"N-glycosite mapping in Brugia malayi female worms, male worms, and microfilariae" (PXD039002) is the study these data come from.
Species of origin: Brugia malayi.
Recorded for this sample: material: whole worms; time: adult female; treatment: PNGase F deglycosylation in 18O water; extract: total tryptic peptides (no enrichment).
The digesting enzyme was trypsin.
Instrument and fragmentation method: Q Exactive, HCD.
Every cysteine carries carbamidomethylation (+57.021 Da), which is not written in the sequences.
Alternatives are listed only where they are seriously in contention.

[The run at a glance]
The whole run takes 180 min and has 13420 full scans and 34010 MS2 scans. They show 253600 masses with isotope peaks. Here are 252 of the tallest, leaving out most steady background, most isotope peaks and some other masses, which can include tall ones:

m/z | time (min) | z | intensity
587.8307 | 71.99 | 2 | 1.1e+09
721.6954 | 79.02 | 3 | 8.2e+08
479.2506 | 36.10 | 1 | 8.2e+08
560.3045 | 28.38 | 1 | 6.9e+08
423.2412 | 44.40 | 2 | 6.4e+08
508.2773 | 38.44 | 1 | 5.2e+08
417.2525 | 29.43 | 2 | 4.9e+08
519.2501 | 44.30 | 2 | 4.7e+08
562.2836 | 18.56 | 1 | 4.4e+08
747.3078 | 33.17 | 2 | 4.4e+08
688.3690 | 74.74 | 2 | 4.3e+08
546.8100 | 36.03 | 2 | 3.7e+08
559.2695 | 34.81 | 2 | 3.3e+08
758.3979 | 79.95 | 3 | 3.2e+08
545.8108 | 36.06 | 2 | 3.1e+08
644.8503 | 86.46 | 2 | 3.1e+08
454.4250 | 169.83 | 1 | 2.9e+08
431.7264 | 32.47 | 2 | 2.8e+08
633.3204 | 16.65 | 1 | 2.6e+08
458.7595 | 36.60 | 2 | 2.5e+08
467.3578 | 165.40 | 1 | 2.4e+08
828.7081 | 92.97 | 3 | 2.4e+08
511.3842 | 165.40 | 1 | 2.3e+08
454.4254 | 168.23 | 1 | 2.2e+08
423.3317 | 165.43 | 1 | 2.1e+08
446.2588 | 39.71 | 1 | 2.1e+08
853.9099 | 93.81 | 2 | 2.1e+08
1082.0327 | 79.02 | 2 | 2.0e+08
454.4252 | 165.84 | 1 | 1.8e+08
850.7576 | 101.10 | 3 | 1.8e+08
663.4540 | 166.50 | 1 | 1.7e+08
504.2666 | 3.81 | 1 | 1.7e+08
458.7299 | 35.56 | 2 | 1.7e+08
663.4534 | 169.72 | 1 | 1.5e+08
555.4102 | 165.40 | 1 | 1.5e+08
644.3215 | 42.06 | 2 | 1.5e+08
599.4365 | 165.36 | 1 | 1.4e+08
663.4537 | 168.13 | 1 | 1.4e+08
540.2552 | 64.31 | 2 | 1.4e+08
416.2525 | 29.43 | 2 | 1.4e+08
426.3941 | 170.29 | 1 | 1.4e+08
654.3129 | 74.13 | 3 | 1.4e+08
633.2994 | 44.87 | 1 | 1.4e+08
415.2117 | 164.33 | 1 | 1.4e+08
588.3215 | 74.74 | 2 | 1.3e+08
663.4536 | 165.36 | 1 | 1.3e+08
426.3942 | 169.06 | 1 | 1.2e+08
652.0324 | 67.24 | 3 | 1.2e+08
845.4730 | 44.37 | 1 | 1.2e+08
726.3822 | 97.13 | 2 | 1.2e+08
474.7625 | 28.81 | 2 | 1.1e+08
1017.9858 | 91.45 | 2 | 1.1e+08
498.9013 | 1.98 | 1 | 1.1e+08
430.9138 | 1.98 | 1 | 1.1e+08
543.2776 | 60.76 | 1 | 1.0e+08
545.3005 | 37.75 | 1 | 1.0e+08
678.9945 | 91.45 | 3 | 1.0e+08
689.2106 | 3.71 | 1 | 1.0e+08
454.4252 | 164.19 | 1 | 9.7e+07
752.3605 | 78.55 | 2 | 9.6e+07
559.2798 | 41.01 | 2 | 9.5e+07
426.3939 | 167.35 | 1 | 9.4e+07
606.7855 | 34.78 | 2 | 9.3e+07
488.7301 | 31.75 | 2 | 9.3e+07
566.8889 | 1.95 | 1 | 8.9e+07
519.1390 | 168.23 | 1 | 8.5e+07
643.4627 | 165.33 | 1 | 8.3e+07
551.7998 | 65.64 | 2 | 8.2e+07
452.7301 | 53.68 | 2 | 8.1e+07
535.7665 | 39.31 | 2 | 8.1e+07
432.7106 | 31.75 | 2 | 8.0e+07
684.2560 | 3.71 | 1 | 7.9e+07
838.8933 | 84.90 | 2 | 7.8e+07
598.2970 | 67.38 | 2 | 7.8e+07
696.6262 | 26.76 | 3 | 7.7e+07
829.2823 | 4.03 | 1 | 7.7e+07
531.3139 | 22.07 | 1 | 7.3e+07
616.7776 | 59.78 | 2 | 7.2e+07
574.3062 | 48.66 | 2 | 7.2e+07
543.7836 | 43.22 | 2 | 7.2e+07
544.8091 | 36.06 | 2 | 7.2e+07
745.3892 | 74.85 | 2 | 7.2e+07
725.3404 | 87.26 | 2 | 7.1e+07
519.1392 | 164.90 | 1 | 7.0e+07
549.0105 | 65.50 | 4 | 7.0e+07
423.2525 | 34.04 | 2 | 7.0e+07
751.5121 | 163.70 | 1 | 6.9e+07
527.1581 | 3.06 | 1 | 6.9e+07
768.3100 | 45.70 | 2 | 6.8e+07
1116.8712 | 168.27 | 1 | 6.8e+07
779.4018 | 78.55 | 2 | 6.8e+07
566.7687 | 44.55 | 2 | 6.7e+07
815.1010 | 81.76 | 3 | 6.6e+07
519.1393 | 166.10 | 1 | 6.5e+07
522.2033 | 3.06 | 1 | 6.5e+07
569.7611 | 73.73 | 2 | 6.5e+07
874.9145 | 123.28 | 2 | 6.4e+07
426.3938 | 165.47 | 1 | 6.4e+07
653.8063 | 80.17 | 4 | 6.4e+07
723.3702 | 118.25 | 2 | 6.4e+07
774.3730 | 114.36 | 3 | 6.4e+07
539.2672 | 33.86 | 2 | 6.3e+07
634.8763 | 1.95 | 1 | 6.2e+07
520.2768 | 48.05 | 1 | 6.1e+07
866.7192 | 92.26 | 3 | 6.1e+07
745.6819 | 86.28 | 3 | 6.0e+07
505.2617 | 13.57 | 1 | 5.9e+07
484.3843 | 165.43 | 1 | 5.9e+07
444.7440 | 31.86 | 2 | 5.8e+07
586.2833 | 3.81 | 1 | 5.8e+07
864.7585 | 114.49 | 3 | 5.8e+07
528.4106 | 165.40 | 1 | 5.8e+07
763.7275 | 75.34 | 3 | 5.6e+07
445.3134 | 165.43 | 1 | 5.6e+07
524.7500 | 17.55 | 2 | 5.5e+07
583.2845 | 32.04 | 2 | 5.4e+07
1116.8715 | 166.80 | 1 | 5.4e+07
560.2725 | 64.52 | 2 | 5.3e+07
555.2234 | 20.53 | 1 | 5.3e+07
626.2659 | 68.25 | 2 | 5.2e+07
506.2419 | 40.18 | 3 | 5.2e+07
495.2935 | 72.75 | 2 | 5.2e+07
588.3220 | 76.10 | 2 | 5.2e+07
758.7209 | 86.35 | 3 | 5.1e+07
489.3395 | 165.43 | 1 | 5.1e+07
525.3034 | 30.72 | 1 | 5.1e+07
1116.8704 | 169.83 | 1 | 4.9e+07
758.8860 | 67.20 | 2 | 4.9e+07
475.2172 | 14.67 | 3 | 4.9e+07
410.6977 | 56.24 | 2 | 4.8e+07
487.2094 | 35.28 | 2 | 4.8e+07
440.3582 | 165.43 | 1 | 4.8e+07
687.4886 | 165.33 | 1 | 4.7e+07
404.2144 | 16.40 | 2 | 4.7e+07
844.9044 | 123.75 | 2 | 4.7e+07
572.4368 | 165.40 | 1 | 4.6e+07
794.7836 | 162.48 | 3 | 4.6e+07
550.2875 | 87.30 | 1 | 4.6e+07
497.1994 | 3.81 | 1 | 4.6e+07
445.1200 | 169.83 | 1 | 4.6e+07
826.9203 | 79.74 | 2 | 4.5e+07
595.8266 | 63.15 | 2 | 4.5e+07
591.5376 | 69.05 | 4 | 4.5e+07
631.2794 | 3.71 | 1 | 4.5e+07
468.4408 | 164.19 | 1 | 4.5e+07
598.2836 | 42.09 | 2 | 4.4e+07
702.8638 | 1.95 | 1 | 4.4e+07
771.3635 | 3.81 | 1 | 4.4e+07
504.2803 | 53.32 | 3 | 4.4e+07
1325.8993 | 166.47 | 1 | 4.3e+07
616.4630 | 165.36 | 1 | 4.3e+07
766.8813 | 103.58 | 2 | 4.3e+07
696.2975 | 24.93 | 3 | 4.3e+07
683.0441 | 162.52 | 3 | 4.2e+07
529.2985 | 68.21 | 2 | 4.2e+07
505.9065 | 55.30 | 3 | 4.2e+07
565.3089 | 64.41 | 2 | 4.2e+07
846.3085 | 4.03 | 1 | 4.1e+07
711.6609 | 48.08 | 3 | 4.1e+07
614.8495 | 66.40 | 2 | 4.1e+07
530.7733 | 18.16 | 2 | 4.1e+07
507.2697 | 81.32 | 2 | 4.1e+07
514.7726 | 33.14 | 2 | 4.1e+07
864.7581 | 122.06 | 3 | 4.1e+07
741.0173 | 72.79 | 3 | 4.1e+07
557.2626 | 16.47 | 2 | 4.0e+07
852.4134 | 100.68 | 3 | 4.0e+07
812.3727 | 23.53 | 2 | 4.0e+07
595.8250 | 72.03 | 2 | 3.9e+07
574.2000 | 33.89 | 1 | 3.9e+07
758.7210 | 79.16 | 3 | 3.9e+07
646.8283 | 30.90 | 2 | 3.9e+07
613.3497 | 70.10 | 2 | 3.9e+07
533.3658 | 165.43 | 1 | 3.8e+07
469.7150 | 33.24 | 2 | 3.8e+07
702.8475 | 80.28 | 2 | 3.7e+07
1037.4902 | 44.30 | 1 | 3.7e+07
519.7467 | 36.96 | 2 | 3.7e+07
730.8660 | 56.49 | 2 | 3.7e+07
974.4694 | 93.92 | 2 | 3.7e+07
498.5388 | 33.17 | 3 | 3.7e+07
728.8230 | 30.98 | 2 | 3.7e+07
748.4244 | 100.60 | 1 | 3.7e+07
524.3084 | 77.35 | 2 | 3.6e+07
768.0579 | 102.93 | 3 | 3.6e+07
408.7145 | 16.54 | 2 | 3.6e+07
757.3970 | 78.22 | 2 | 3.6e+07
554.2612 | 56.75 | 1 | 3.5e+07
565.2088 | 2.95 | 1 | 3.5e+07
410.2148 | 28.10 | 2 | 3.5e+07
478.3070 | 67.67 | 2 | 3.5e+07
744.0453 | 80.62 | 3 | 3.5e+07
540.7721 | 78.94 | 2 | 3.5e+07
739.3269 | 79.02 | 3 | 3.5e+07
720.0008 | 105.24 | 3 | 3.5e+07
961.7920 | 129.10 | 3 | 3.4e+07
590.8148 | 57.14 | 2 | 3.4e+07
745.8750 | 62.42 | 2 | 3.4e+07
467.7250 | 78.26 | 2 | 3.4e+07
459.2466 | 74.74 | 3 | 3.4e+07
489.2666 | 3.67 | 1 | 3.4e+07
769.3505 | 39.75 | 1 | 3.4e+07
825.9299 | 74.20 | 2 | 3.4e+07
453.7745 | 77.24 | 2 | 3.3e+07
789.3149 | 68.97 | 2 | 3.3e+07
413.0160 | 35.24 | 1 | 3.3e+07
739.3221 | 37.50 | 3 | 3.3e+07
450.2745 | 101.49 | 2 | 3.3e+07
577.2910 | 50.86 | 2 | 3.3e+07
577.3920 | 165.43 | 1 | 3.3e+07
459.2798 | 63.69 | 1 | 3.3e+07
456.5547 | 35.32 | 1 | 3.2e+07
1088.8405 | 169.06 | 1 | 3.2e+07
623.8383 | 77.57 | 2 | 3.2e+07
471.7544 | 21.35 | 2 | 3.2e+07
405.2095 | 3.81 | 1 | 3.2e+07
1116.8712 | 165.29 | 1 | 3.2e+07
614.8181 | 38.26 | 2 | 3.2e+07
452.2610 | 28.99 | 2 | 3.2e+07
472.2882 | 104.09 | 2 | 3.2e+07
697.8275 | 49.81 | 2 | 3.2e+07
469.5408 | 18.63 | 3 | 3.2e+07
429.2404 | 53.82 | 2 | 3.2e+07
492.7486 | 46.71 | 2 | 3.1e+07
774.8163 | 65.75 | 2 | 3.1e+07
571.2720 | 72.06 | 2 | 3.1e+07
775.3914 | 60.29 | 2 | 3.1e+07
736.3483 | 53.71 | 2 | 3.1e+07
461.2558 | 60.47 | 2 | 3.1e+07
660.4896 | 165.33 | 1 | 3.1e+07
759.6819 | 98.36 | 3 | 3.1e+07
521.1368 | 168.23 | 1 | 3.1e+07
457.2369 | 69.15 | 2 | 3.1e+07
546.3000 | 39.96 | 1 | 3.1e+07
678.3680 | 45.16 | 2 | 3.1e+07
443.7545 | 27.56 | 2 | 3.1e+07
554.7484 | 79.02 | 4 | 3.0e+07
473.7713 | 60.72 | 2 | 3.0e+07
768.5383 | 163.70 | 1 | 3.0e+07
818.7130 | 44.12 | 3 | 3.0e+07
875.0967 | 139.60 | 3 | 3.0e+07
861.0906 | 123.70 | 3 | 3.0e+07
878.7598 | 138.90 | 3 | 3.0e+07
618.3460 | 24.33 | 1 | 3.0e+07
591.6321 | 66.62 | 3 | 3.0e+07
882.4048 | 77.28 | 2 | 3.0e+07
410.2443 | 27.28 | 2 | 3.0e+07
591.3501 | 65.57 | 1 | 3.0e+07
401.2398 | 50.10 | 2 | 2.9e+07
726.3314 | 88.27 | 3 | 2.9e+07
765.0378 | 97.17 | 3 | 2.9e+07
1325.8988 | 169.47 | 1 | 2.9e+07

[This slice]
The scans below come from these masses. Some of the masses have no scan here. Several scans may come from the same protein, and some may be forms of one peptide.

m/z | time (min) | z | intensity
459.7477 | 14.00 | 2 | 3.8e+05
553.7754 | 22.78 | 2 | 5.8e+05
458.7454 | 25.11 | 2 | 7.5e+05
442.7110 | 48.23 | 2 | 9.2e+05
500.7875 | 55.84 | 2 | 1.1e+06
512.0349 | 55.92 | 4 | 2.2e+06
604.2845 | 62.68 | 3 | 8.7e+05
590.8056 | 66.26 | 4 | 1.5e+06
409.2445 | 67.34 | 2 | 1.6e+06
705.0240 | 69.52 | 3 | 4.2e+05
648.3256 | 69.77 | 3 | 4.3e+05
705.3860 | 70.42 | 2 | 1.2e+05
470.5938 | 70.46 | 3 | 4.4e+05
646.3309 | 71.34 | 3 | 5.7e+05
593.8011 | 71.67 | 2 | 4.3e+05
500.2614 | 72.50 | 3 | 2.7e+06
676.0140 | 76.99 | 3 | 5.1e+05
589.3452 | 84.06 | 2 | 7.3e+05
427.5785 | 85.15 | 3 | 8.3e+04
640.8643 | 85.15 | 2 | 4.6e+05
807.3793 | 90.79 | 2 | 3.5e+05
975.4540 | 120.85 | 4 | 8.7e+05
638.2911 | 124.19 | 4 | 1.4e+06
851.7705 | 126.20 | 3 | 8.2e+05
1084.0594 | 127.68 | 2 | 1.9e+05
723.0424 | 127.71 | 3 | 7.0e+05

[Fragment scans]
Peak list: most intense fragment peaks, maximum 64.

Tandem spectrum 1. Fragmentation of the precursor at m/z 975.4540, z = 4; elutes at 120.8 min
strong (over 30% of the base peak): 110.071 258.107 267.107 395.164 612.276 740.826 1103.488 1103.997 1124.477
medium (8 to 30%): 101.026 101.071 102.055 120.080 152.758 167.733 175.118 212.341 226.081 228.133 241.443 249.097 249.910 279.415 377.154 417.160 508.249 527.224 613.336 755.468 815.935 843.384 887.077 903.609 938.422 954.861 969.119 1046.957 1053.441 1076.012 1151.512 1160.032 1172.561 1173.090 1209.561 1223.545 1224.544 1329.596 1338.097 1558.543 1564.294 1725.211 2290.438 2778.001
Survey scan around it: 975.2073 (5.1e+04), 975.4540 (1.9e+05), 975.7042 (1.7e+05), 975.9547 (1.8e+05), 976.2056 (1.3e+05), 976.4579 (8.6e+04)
Annotated peaks:
m/z 101.071: Q immonium
m/z 102.055: a1
m/z 110.071: H immonium
m/z 120.080: F immonium
m/z 175.118: y1
m/z 228.133: int. VQ
m/z 249.097: b2-H2O
m/z 258.107: int. QE
m/z 267.107: b2
m/z 377.154: b3-H2O
m/z 395.164: b3
m/z 417.160: int. ATED
m/z 508.249: b4
m/z 527.224: b9 2+
m/z 612.276: b11 2+
m/z 613.336: y5
m/z 740.826: b13 2+
m/z 843.384: y7
m/z 938.422: b8
m/z 1053.441: b9
m/z 1103.488: y19 2+
m/z 1103.997: y19 2+ isotope
m/z 1124.477: b10
m/z 1151.512: y20-NH3 2+
m/z 1160.032: y20 2+
m/z 1209.561: y21 2+
m/z 1223.545: b11
m/z 1224.544: b11 isotope
m/z 1329.596: y23-NH3 2+
Matches:
* EHQLEATEDAVQEVLNESFDAEELSQLDDLHTSR as its M+1 isotope - 90%
From: BMA-UNC-44, isoform h (Bma-unc-44, A0A0J9XLP7)

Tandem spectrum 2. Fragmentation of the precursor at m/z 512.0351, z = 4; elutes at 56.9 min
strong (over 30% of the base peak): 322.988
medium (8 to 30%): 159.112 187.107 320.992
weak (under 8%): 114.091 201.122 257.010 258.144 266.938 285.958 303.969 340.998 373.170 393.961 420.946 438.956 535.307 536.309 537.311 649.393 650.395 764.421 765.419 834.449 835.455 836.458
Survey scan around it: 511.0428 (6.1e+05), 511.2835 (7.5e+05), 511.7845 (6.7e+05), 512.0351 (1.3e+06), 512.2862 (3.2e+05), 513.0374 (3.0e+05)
Annotated peaks: -
Matches: no confident match

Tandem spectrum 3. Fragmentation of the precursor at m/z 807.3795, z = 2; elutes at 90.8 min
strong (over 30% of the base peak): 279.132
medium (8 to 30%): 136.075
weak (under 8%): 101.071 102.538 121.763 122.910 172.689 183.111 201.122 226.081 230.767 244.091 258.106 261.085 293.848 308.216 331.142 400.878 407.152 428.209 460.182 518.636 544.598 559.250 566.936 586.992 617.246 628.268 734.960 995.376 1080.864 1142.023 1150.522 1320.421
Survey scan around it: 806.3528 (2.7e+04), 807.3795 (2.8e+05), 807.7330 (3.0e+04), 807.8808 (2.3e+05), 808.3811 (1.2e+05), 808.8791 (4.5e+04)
Annotated peaks:
m/z 101.071: Q immonium
m/z 136.075: Y immonium
m/z 183.111: int. IS-H2O
m/z 201.122: int. IS
m/z 226.081: int. NE-H2O
m/z 244.091: int. NE
m/z 258.106: int. QE
m/z 279.132: y2
m/z 331.142: b3
m/z 460.182: b4
m/z 559.250: b5
Matches:
* MAQEVYNEAISVPY - 60%
From: BMA-UNC-44, isoform h (Bma-unc-44, A0A0J9XLP7), if the peptide is right

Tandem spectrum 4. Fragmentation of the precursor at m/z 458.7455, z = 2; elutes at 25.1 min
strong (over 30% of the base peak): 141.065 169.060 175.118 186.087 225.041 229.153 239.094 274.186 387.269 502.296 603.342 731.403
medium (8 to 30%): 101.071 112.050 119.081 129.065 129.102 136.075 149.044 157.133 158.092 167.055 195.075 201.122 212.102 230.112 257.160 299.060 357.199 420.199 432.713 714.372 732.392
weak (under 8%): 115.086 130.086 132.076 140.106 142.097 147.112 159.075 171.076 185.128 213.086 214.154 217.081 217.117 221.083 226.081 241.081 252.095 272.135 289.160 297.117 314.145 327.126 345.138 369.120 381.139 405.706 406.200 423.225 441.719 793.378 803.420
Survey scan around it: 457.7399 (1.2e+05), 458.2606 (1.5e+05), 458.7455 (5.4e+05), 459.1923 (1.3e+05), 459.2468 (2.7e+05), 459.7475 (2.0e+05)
Annotated peaks:
m/z 101.071: Q immonium
m/z 158.092: a2
m/z 169.060: b2-NH3
m/z 175.118: y1
m/z 186.087: b2
m/z 212.102: int. QT-H2O
m/z 217.081: int. TD
m/z 230.112: int. QT
m/z 257.160: y2-NH3
m/z 274.186: y2
m/z 297.117: b3-NH3
m/z 314.145: b3
m/z 327.126: int. QTD-H2O
m/z 345.138: int. QTD
m/z 357.199: y6-H2O 2+
m/z 387.269: y3
m/z 423.225: y7 2+
m/z 502.296: y4
m/z 603.342: y5
m/z 714.372: y6-NH3
m/z 731.403: y6
Matches:
* ANQTDIVR - 99%
From: BMA-UNC-44, isoform h (Bma-unc-44, A0A0J9XLP7)

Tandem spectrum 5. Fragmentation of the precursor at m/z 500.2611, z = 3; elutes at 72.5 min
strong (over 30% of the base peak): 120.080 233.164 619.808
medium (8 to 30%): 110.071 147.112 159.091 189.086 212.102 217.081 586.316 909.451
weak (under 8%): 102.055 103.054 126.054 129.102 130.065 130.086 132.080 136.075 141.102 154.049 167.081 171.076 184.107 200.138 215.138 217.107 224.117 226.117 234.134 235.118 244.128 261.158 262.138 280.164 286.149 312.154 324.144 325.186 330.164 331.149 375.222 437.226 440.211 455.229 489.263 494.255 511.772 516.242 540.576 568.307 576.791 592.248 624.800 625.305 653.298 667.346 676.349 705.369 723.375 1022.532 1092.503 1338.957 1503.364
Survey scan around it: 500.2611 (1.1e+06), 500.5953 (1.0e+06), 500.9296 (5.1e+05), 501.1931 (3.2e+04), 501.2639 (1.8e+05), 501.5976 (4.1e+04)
Annotated peaks:
m/z 102.055: E immonium
m/z 110.071: H immonium
m/z 120.080: F immonium
m/z 129.102: y1-H2O
m/z 130.086: y1-NH3
m/z 147.112: y1
m/z 159.091: W immonium
m/z 184.107: int. PN-CO
m/z 189.086: int. SE-CO
m/z 212.102: int. PN
m/z 217.081: int. SE
m/z 233.164: a2
m/z 235.118: int. HP
m/z 244.128: y2-H2O
m/z 261.158: b2
m/z 262.138: y2
m/z 312.154: int. ISE-H2O
m/z 324.144: int. WH
m/z 325.186: int. PNI
m/z 330.164: int. ISE
m/z 375.222: y3
m/z 437.226: int. IWH
m/z 440.211: int. PNID
m/z 455.229: y7 2+
m/z 489.263: y4
m/z 494.255: precursor-H2O 3+
m/z 511.772: y8 2+
m/z 516.242: int. SEIW
m/z 568.307: y5-H2O
m/z 586.316: y5
m/z 619.808: y10 2+
m/z 667.346: y11-H2O 2+
m/z 676.349: y11 2+
m/z 705.369: y6-H2O
m/z 723.375: y6
m/z 909.451: y7
m/z 1022.532: y8
Matches:
* FISEIWHPNIDK - 99%
From: E2 ubiquitin-conjugating enzyme (Bma-ubc-7, A0A0J9Y9B0)

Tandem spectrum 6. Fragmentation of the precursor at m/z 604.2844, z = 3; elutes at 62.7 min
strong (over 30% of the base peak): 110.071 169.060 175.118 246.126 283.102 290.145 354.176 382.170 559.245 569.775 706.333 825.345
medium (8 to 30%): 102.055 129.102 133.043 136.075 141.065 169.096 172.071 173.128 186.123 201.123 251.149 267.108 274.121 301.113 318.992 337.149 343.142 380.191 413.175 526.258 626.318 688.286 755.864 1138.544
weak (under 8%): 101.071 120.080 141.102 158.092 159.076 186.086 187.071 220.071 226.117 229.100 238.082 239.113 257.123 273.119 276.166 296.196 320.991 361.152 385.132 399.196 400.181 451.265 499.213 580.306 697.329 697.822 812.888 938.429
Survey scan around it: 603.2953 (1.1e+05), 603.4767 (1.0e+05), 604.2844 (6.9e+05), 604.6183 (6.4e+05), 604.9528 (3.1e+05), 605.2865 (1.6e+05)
Annotated peaks:
m/z 102.055: a1
m/z 110.071: H immonium
m/z 133.043: C(cam) immonium
m/z 158.092: y1-NH3
m/z 159.076: a2
m/z 169.060: b2-H2O
m/z 172.071: int. GN
m/z 173.128: int. IS-CO
m/z 175.118: y1
m/z 187.071: b2
m/z 201.123: int. IS
m/z 239.113: int. HE-CO
m/z 246.126: int. CI-CO
m/z 251.149: int. LH
m/z 267.108: int. HE
m/z 273.119: a3
m/z 274.121: int. CI
m/z 283.102: b3-H2O
m/z 290.145: y2
m/z 301.113: b3
m/z 343.142: int. CIS-H2O
m/z 361.152: int. CIS
m/z 380.191: int. LHE
m/z 382.170: b4-H2O
m/z 385.132: int. PGDD
m/z 400.181: b4
m/z 413.175: y7 2+
m/z 451.265: int. SILH
m/z 526.258: y9 2+
m/z 559.245: y5
m/z 569.775: y10 2+
m/z 626.318: y11 2+
m/z 688.286: y6
m/z 697.329: y12-H2O 2+
m/z 697.822: y12-NH3 2+
m/z 706.333: y12 2+
m/z 755.864: y13 2+
m/z 812.888: y14 2+
m/z 825.345: y7
m/z 938.429: y8
m/z 1138.544: y10
Matches:
* EGNVCISILHEPGDDR - 99%
From: E2 ubiquitin-conjugating enzyme (Bma-ubc-7, A0A0J9Y9B0)

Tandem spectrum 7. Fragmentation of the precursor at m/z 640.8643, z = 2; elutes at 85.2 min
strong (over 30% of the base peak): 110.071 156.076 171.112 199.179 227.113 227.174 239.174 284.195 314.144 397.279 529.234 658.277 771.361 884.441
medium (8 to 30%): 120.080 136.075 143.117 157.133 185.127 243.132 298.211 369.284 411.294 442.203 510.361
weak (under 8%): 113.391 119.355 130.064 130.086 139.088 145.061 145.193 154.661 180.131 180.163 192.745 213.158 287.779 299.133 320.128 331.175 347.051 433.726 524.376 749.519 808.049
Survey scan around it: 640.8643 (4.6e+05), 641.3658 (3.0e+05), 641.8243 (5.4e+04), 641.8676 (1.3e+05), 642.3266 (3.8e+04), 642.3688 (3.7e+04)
Annotated peaks:
m/z 110.071: H immonium
m/z 143.117: a2
m/z 145.061: int. SG
m/z 156.076: y1
m/z 157.133: int. AL-CO
m/z 171.112: b2
m/z 185.127: int. AL
m/z 199.179: int. LL-CO
m/z 227.113: y2
m/z 227.174: int. LL
m/z 243.132: int. LE
m/z 284.195: b3
m/z 298.211: int. ALL
m/z 314.144: y3
m/z 369.284: a4
m/z 397.279: b4
m/z 411.294: int. ALLL
m/z 442.203: y5
m/z 510.361: b5
m/z 529.234: y6
m/z 658.277: y7
m/z 771.361: y8
m/z 884.441: y9
Matches:
* VALLLLESGASAH - 99%
From: BMA-UNC-44, isoform h (Bma-unc-44, A0A0J9XLP7)

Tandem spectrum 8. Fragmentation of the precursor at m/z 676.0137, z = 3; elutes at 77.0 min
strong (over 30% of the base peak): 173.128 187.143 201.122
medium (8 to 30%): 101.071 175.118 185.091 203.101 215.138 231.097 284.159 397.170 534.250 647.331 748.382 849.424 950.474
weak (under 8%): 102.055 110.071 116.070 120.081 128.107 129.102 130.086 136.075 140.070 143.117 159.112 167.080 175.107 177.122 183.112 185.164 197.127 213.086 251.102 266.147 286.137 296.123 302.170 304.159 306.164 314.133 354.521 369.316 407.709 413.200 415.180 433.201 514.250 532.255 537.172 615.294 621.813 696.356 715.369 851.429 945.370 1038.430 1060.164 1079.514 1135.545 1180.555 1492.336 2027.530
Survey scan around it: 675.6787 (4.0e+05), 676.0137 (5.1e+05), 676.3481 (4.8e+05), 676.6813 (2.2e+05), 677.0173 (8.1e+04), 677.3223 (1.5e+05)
Annotated peaks:
m/z 102.055: E immonium
m/z 173.128: a2
m/z 175.107: int. TT-CO
m/z 175.118: y1
m/z 183.112: b2-H2O
m/z 185.091: int. TT-H2O
m/z 187.143: int. IT-CO
m/z 197.127: int. IT-H2O
m/z 201.122: b2
m/z 203.101: int. TT
m/z 213.086: int. TE-H2O
m/z 215.138: int. IT
m/z 231.097: int. TE
m/z 284.159: b3-H2O
m/z 302.170: b3
m/z 304.159: y2
m/z 413.200: b4-H2O
m/z 433.201: y3
m/z 514.250: b5-H2O
m/z 532.255: b5
m/z 534.250: y4
m/z 615.294: b6-H2O
m/z 647.331: y5
m/z 748.382: y6
m/z 849.424: y7
m/z 950.474: y8
m/z 1079.514: y9
m/z 1180.555: y10
Matches:
* TVTETTVITETTTITEER as its M+1 isotope - 99%
From: BMA-UNC-44, isoform h (Bma-unc-44, A0A0J9XLP7)

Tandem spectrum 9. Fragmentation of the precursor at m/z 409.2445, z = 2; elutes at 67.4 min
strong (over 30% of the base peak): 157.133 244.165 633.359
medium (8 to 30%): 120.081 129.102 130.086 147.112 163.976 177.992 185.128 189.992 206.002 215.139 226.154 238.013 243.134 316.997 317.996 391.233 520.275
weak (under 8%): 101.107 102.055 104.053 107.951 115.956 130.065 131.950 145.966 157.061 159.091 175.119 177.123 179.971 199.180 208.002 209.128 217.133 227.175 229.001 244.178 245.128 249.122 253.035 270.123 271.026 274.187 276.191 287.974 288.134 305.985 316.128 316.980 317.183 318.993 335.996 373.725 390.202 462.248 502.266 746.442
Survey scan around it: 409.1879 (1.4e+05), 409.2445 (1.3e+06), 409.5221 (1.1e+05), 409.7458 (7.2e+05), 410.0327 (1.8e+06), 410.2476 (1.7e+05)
Annotated peaks:
m/z 101.107: K immonium
m/z 102.055: E immonium
m/z 120.081: F immonium
m/z 129.102: y1-H2O
m/z 130.086: y1-NH3
m/z 147.112: y1
m/z 157.133: a2
m/z 185.128: b2
m/z 199.180: int. LL-CO
m/z 215.139: int. LE-CO
m/z 217.133: int. FP-CO
m/z 226.154: y2-H2O
m/z 227.175: int. LL
m/z 243.134: int. LE
m/z 244.165: y2
m/z 245.128: int. FP
m/z 317.183: y5 2+
m/z 373.725: y6 2+
m/z 390.202: int. LEF
m/z 391.233: y3
m/z 502.266: y4-H2O
m/z 520.275: y4
m/z 633.359: y5
m/z 746.442: y6
Matches:
* ALLEFPK - 99%
From: E2 ubiquitin-conjugating enzyme (Bma-ubc-7, A0A0J9Y9B0)

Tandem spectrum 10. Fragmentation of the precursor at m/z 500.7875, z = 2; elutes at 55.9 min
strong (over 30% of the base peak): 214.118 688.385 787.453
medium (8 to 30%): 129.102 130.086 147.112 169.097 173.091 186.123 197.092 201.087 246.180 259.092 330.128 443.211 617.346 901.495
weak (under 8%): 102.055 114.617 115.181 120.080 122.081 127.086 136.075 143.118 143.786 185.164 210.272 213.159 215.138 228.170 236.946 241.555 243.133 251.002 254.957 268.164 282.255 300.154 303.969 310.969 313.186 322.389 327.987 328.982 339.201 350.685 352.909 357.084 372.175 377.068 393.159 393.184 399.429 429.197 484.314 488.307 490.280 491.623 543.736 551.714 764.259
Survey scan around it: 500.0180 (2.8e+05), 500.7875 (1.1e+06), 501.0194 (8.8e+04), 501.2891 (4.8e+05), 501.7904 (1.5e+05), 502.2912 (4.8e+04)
Annotated peaks:
m/z 102.055: E immonium
m/z 129.102: y1-H2O
m/z 130.086: y1-NH3
m/z 147.112: y1
m/z 173.091: int. AE-CO
m/z 185.164: int. LV-CO
m/z 186.123: a2
m/z 197.092: b2-NH3
m/z 201.087: int. AE
m/z 213.159: int. LV
m/z 214.118: b2
m/z 215.138: int. EL-CO
m/z 228.170: y2-H2O
m/z 243.133: int. EL
m/z 246.180: y2
m/z 259.092: int. EE
m/z 300.154: int. VAE
m/z 313.186: b3
m/z 330.128: int. AEE
m/z 372.175: int. EEL
m/z 429.197: int. VAEE
m/z 443.211: int. AEEL
m/z 488.307: y4
m/z 617.346: y5
m/z 688.385: y6
m/z 787.453: y7
m/z 901.495: y8
Matches:
* VNVAEELVK - 99%
From: BMA-UNC-44, isoform h (Bma-unc-44, A0A0J9XLP7)

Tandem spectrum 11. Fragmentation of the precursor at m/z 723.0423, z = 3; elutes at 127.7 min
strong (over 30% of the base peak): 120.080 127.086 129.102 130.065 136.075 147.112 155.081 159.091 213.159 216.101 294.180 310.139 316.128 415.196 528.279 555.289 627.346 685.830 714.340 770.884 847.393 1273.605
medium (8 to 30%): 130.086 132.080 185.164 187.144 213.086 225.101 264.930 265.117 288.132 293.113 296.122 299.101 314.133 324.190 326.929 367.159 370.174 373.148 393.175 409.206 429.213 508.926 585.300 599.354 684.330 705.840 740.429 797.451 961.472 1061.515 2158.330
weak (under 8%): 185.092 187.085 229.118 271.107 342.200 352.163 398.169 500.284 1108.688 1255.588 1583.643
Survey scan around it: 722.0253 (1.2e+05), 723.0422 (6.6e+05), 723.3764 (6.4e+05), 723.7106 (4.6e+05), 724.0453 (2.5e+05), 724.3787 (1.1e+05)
Annotated peaks:
m/z 120.080: F immonium
m/z 127.086: int. GP-CO
m/z 129.102: y1-H2O
m/z 130.086: y1-NH3
m/z 136.075: Y immonium
m/z 147.112: y1
m/z 155.081: int. GP
m/z 159.091: W immonium
m/z 185.092: int. PD-CO
m/z 185.164: int. VL-CO
m/z 213.086: int. PD
m/z 213.159: int. VL
m/z 229.118: int. EV
m/z 265.117: int. YE-CO
m/z 288.132: a2
m/z 293.113: int. YE
m/z 294.180: y2
m/z 296.122: int. PDT-H2O
m/z 310.139: int. PPD
m/z 314.133: int. PDT
m/z 316.128: b2
m/z 324.190: int. EVL-H2O
m/z 342.200: int. EVL
m/z 352.163: int. GFF
m/z 367.159: int. GPPD
m/z 415.196: b3
m/z 500.284: a4
m/z 528.279: b4
m/z 555.289: y5
m/z 599.354: a5
m/z 627.346: b5
m/z 684.330: y6
m/z 685.830: y12 2+
m/z 714.340: y13 2+
m/z 740.429: b6
m/z 770.884: y14 2+
m/z 797.451: b7
m/z 847.393: y7
m/z 1061.515: y9
m/z 1255.588: y11-H2O
m/z 1273.605: y11
Matches:
* WEVLVIGPPDTLYEGGFFK - 99%
From: E2 ubiquitin-conjugating enzyme (Bma-ubc-7, A0A0J9Y9B0)

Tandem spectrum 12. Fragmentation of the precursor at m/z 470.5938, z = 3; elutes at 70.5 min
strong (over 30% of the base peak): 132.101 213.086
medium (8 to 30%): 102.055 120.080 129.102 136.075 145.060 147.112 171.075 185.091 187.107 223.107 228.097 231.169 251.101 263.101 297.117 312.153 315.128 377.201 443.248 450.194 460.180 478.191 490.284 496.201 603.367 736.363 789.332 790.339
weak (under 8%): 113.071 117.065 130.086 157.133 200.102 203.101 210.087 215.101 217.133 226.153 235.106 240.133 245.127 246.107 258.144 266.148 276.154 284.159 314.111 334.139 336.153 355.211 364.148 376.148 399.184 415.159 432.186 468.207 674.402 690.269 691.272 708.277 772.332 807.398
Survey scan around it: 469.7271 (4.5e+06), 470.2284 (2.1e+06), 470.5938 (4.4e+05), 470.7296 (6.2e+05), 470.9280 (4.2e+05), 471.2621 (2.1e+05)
Annotated peaks:
m/z 102.055: E immonium
m/z 120.080: F immonium
m/z 129.102: y1-H2O
m/z 130.086: y1-NH3
m/z 147.112: y1
m/z 226.153: b2
m/z 258.144: y2-H2O
m/z 276.154: y2
m/z 355.211: b3-H2O
m/z 377.201: y3
m/z 490.284: y4
m/z 603.367: y5
m/z 674.402: y6
m/z 736.363: b6
m/z 807.398: b7
Matches:
* KPFFSEALLTEK - 99%
From: BMA-UNC-44, isoform h (Bma-unc-44, A0A0J9XLP7)

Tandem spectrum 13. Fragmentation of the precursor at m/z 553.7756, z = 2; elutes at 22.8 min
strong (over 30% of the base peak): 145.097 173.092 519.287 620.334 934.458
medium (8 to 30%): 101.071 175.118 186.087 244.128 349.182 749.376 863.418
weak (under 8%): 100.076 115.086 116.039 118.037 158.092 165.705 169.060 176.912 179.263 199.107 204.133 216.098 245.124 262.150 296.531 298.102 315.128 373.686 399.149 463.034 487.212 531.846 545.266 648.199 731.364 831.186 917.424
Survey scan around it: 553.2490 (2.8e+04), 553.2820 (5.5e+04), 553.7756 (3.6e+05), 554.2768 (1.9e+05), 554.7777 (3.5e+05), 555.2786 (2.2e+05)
Annotated peaks:
m/z 145.097: a2
m/z 158.092: y1-NH3
m/z 173.092: b2
m/z 175.118: y1
m/z 186.087: int. AN
m/z 244.128: b3
m/z 245.124: y2-NH3
m/z 262.150: y2
m/z 315.128: int. ANE
m/z 349.182: y3
m/z 487.212: b5
m/z 519.287: y5
m/z 545.266: precursor-NH3 2+
m/z 620.334: y6
m/z 731.364: y7-H2O
m/z 749.376: y7
m/z 863.418: y8
m/z 917.424: y9-NH3
m/z 934.458: y9
Matches:
* TAANETGLSSR - 99%
From: BMA-UNC-44, isoform h (Bma-unc-44, A0A0J9XLP7)

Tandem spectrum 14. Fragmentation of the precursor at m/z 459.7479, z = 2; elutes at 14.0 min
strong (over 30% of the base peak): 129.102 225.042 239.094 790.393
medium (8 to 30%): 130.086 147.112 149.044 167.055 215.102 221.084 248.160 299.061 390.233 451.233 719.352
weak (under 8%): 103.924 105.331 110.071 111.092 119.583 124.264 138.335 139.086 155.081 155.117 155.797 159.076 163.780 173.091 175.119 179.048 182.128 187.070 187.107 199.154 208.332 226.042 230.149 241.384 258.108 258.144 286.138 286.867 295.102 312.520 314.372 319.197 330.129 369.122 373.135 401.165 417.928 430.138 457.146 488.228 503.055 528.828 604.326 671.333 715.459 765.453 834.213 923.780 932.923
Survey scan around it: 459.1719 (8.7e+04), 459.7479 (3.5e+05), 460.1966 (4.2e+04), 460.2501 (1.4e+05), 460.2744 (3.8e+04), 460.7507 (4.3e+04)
Annotated peaks:
m/z 129.102: y1-H2O
m/z 130.086: y1-NH3
m/z 147.112: y1
m/z 182.128: b2-H2O
m/z 187.107: y4-NH3 2+
m/z 230.149: y2-H2O
m/z 248.160: y2
m/z 258.108: int. DAA
m/z 286.138: int. ADV
m/z 319.197: y3
m/z 330.129: int. DVD
m/z 390.233: y4
m/z 401.165: int. ADVD
m/z 451.233: precursor-NH3 2+
m/z 488.228: y5-NH3
m/z 604.326: y6
m/z 671.333: b7
m/z 719.352: y7
m/z 790.393: y8
Matches:
* KADVDAATK - 99%
From: BMA-UNC-44, isoform h (Bma-unc-44, A0A0J9XLP7)

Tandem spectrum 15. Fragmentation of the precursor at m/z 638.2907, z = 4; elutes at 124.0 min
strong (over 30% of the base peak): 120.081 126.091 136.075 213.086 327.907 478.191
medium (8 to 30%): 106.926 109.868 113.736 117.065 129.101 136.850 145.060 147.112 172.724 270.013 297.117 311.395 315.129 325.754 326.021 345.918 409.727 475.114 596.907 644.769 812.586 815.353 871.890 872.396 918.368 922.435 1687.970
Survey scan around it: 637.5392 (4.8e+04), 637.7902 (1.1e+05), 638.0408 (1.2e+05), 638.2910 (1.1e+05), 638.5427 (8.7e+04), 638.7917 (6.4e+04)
Annotated peaks: -
Matches: not identified

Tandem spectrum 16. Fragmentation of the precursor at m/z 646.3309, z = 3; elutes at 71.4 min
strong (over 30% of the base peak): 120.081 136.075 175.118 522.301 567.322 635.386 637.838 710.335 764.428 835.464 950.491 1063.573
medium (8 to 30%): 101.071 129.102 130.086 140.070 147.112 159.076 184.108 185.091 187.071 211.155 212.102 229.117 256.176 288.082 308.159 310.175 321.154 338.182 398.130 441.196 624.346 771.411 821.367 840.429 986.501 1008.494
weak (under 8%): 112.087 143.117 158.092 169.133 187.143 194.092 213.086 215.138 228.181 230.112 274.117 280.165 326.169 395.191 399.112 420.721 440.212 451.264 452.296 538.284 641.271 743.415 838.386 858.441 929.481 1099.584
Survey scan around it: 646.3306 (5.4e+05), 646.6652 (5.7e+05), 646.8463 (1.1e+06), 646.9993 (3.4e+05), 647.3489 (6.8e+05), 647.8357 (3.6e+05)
Annotated peaks:
m/z 101.071: Q immonium
m/z 112.087: R-NH3 immonium
m/z 120.081: b2-NH3 2+
m/z 129.102: y1-H2O
m/z 130.086: y1-NH3
m/z 136.075: Y immonium
m/z 147.112: y1
m/z 228.181: a2
m/z 256.176: b2
m/z 288.082: int. GDD
m/z 310.175: y2
m/z 420.721: b8-H2O 2+
m/z 452.296: b4
m/z 538.284: y4
m/z 567.322: b5
m/z 624.346: b6
m/z 710.335: y6
m/z 743.415: a7
m/z 771.411: b7
m/z 821.367: y7-NH3
m/z 838.386: y7
m/z 840.429: b8-H2O
m/z 858.441: b8
m/z 929.481: b9
m/z 986.501: b10
m/z 1008.494: y9
m/z 1099.584: b11
Matches:
* RVPVDGFSAGLQGDDIYK - 99%
From: E2 ubiquitin-conjugating enzyme (Bma-ubc-7, A0A0J9Y9B0)
Probably mixed in: QTLDAEIAIYR/2 at m/z 646.85, with y1 175.118, b2 230.112, y2 338.182, y3 451.264, y4 522.301, y5 635.386, y6 764.428, y7 835.464, y8 950.491, y9 1063.573

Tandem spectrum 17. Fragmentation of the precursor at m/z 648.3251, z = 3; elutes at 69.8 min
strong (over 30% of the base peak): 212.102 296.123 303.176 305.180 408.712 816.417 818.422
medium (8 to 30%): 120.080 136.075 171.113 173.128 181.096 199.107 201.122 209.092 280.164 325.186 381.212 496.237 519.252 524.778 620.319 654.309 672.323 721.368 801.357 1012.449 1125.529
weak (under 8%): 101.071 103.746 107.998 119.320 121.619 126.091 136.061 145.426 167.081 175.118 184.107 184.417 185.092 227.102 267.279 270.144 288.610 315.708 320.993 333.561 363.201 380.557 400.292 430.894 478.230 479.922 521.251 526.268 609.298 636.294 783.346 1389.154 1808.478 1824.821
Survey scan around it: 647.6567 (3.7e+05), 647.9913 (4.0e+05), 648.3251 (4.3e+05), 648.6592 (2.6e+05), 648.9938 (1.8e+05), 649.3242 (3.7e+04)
Annotated peaks:
m/z 101.071: Q immonium
m/z 167.081: int. PS-H2O
m/z 173.128: int. SL-CO
m/z 175.118: y1
m/z 184.107: int. PN-CO
m/z 185.092: int. PS
m/z 199.107: a2
m/z 201.122: int. SL
m/z 209.092: b2-H2O
m/z 212.102: int. PN
m/z 227.102: b2
m/z 296.123: b3-H2O
m/z 303.176: y2
m/z 325.186: int. PNI
m/z 408.712: y7 2+
m/z 496.237: b5-H2O
m/z 519.252: y4
m/z 654.309: b7-H2O
m/z 672.323: b7
m/z 783.346: b8-H2O
m/z 801.357: b8
m/z 816.417: y7
m/z 1012.449: b10
m/z 1125.529: b11
Matches:
* EPSLSSAEPNIPTVTDQR as its M+2 isotope - 90%
From: BMA-UNC-44, isoform h (Bma-unc-44, A0A0J9XLP7)

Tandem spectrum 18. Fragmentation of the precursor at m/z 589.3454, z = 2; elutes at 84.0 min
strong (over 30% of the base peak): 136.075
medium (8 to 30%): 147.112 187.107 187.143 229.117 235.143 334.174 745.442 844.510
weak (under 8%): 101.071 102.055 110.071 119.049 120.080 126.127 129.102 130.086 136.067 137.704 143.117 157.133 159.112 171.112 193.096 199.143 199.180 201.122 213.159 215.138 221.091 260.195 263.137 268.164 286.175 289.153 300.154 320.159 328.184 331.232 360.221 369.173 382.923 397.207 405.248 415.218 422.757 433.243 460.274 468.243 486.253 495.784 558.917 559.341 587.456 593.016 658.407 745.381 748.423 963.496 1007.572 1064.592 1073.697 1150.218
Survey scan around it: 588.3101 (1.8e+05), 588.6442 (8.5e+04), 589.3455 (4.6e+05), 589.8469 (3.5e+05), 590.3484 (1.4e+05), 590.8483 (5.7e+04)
Annotated peaks:
m/z 102.055: E immonium
m/z 129.102: y1-H2O
m/z 130.086: y1-NH3
m/z 136.075: Y immonium
m/z 143.117: a2
m/z 147.112: y1
m/z 159.112: int. VS-CO
m/z 171.112: b2
m/z 187.107: int. VS
m/z 193.096: int. GY-CO
m/z 199.143: int. VV
m/z 201.122: int. VE-CO
m/z 221.091: int. GY
m/z 229.117: int. VE
m/z 235.143: int. YV-CO
m/z 260.195: y2
m/z 263.137: int. YV
m/z 268.164: int. VSV-H2O
m/z 286.175: int. VSV
m/z 300.154: int. VEA
m/z 320.159: int. GYV
m/z 328.184: int. VVE
m/z 331.232: y3
m/z 334.174: b3
m/z 405.248: a4
m/z 415.218: int. SVVE
m/z 422.757: y8 2+
m/z 433.243: b4
m/z 460.274: y4
m/z 559.341: y5
m/z 658.407: y6
m/z 745.442: y7
m/z 844.510: y8
m/z 1007.572: y9
m/z 1064.592: y10
Matches:
* LGYVSVVEALK - 99%
From: BMA-UNC-44, isoform h (Bma-unc-44, A0A0J9XLP7)

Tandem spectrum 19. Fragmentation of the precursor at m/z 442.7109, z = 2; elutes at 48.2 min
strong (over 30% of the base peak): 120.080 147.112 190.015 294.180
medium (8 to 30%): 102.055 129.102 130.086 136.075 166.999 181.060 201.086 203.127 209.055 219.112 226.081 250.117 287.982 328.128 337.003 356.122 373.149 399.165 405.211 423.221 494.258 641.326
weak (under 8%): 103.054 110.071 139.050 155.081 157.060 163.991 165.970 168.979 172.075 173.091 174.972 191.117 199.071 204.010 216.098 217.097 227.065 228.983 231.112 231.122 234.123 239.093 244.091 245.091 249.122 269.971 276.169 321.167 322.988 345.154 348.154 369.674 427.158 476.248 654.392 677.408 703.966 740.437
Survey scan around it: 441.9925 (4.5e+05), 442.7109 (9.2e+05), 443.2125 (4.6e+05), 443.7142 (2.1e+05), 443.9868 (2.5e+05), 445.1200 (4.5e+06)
Annotated peaks:
m/z 102.055: a1
m/z 120.080: F immonium
m/z 129.102: y1-H2O
m/z 130.086: y1-NH3
m/z 147.112: y1
m/z 173.091: int. AE-CO
m/z 191.117: int. FA-CO
m/z 201.086: int. AE
m/z 216.098: a2
m/z 219.112: int. FA
m/z 226.081: b2-H2O
m/z 227.065: b2-NH3
m/z 244.091: b2
m/z 276.169: y2-H2O
m/z 294.180: y2
m/z 321.167: y5 2+
m/z 348.154: int. FAE
m/z 369.674: y6-NH3 2+
m/z 373.149: b3-H2O
m/z 405.211: y3-H2O
m/z 423.221: y3
m/z 476.248: y4-H2O
m/z 494.258: y4
m/z 641.326: y5
Matches:
* ENFAEFK - 99%
From: E2 ubiquitin-conjugating enzyme (Bma-ubc-7, A0A0J9Y9B0)

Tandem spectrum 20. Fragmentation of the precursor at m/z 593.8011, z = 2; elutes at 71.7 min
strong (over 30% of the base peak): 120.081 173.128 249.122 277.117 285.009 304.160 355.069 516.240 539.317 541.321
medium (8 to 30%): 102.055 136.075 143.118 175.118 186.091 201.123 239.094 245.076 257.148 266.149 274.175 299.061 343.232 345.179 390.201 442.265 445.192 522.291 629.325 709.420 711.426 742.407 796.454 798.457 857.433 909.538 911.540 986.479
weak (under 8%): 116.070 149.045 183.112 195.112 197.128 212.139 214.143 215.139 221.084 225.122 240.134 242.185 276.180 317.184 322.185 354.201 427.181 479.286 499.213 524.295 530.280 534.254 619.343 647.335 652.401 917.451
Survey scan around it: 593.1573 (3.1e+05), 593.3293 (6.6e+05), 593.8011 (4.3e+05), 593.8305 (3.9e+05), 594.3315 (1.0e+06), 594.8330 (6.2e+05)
Annotated peaks:
m/z 102.055: E immonium
m/z 173.128: a2
m/z 175.118: y1
m/z 183.112: b2-H2O
m/z 201.123: b2
m/z 304.160: y2
m/z 427.181: b4-H2O
m/z 445.192: b4
m/z 499.213: y4-NH3
m/z 516.240: y4
m/z 629.325: y5
m/z 742.407: y6
m/z 857.433: y7
m/z 986.479: y8
Matches:
* SLEDIIPDER - 99%
From: BMA-UNC-44, isoform h (Bma-unc-44, A0A0J9XLP7)

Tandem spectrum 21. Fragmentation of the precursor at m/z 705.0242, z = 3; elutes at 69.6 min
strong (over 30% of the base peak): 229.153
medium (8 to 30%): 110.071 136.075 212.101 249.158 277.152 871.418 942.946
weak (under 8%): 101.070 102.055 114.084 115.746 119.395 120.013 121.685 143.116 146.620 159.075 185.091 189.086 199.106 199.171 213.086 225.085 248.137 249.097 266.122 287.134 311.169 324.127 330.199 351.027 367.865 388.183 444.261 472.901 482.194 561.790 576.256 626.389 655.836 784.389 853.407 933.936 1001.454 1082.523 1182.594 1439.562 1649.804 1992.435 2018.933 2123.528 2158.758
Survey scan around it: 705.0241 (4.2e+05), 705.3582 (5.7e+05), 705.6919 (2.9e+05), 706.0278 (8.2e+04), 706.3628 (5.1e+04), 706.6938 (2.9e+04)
Annotated peaks:
m/z 101.070: Q immonium
m/z 102.055: E immonium
m/z 110.071: H immonium
m/z 136.075: Y immonium
m/z 159.075: int. AS
m/z 185.091: int. SP
m/z 189.086: int. TS
m/z 199.106: int. TP
m/z 212.101: int. PN
m/z 229.153: y2
m/z 249.158: a2
m/z 266.122: int. HGA
m/z 277.152: b2
m/z 287.134: int. TGQ
m/z 311.169: int. PNV
m/z 324.127: int. EHG
m/z 330.199: y3
m/z 784.389: b7
m/z 853.407: b8-H2O
m/z 871.418: b8
m/z 933.936: b18-H2O 2+
m/z 942.946: b18 2+
m/z 1082.523: b10
Matches:
* YLLEHGASPNVQTSTGQTPL - 90%
From: BMA-UNC-44, isoform h (Bma-unc-44, A0A0J9XLP7)

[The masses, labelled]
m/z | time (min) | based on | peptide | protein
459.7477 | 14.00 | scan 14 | KADVDAATK | Bma-unc-44
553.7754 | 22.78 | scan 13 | TAANETGLSSR | Bma-unc-44
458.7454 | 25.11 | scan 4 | ANQTDIVR | Bma-unc-44
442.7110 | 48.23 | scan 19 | ENFAEFK | Bma-ubc-7
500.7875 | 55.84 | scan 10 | VNVAEELVK | Bma-unc-44
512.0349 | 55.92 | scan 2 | unlabelled | -
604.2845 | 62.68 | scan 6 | EGNVCISILHEPGDDR | Bma-ubc-7
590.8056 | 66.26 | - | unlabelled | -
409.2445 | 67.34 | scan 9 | ALLEFPK | Bma-ubc-7
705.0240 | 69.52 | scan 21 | YLLEHGASPNVQTSTGQTPL | Bma-unc-44
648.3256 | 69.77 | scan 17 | EPSLSSAEPNIPTVTDQR as its M+2 isotope | Bma-unc-44
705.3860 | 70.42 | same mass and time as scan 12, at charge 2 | KPFFSEALLTEK | Bma-unc-44
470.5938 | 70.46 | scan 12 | KPFFSEALLTEK | Bma-unc-44
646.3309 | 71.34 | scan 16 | RVPVDGFSAGLQGDDIYK | Bma-ubc-7
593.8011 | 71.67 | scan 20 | SLEDIIPDER | Bma-unc-44
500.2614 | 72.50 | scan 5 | FISEIWHPNIDK | Bma-ubc-7
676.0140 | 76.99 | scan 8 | TVTETTVITETTTITEER as its M+1 isotope | Bma-unc-44
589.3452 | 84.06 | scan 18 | LGYVSVVEALK | Bma-unc-44
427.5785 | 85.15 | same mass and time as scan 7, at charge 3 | VALLLLESGASAH | Bma-unc-44
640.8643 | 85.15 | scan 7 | VALLLLESGASAH | Bma-unc-44
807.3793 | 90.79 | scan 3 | MAQEVYNEAISVPY (uncertain) | Bma-unc-44, if the peptide is right
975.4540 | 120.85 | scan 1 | EHQLEATEDAVQEVLNESFDAEELSQLDDLHTSR as its M+1 isotope | Bma-unc-44
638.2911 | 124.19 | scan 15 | unlabelled | -
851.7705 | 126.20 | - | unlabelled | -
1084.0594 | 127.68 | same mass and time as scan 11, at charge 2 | WEVLVIGPPDTLYEGGFFK | Bma-ubc-7
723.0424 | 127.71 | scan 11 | WEVLVIGPPDTLYEGGFFK | Bma-ubc-7

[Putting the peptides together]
- Scans 1, 4, 7, 8, 10, 12, 13, 14, 17, 18, 20 and 21: 12 peptides of BMA-UNC-44, isoform h (Bma-unc-44, A0A0J9XLP7). These scans cover residues 128-136, 507-514, 644-656, 741-749, 812-831, 837-865, 1083-1116, 1449-1460, 1754-1764, 1785-1802 and 2212-2221 of its 5679 residues. Scan 3 may belong here too.
- Scans 5, 6, 9, 11, 16 and 19: 6 peptides of E2 ubiquitin-conjugating enzyme (Bma-ubc-7, A0A0J9Y9B0). These scans cover residues 19-62, 73-100 and 146-152 of its 167 residues.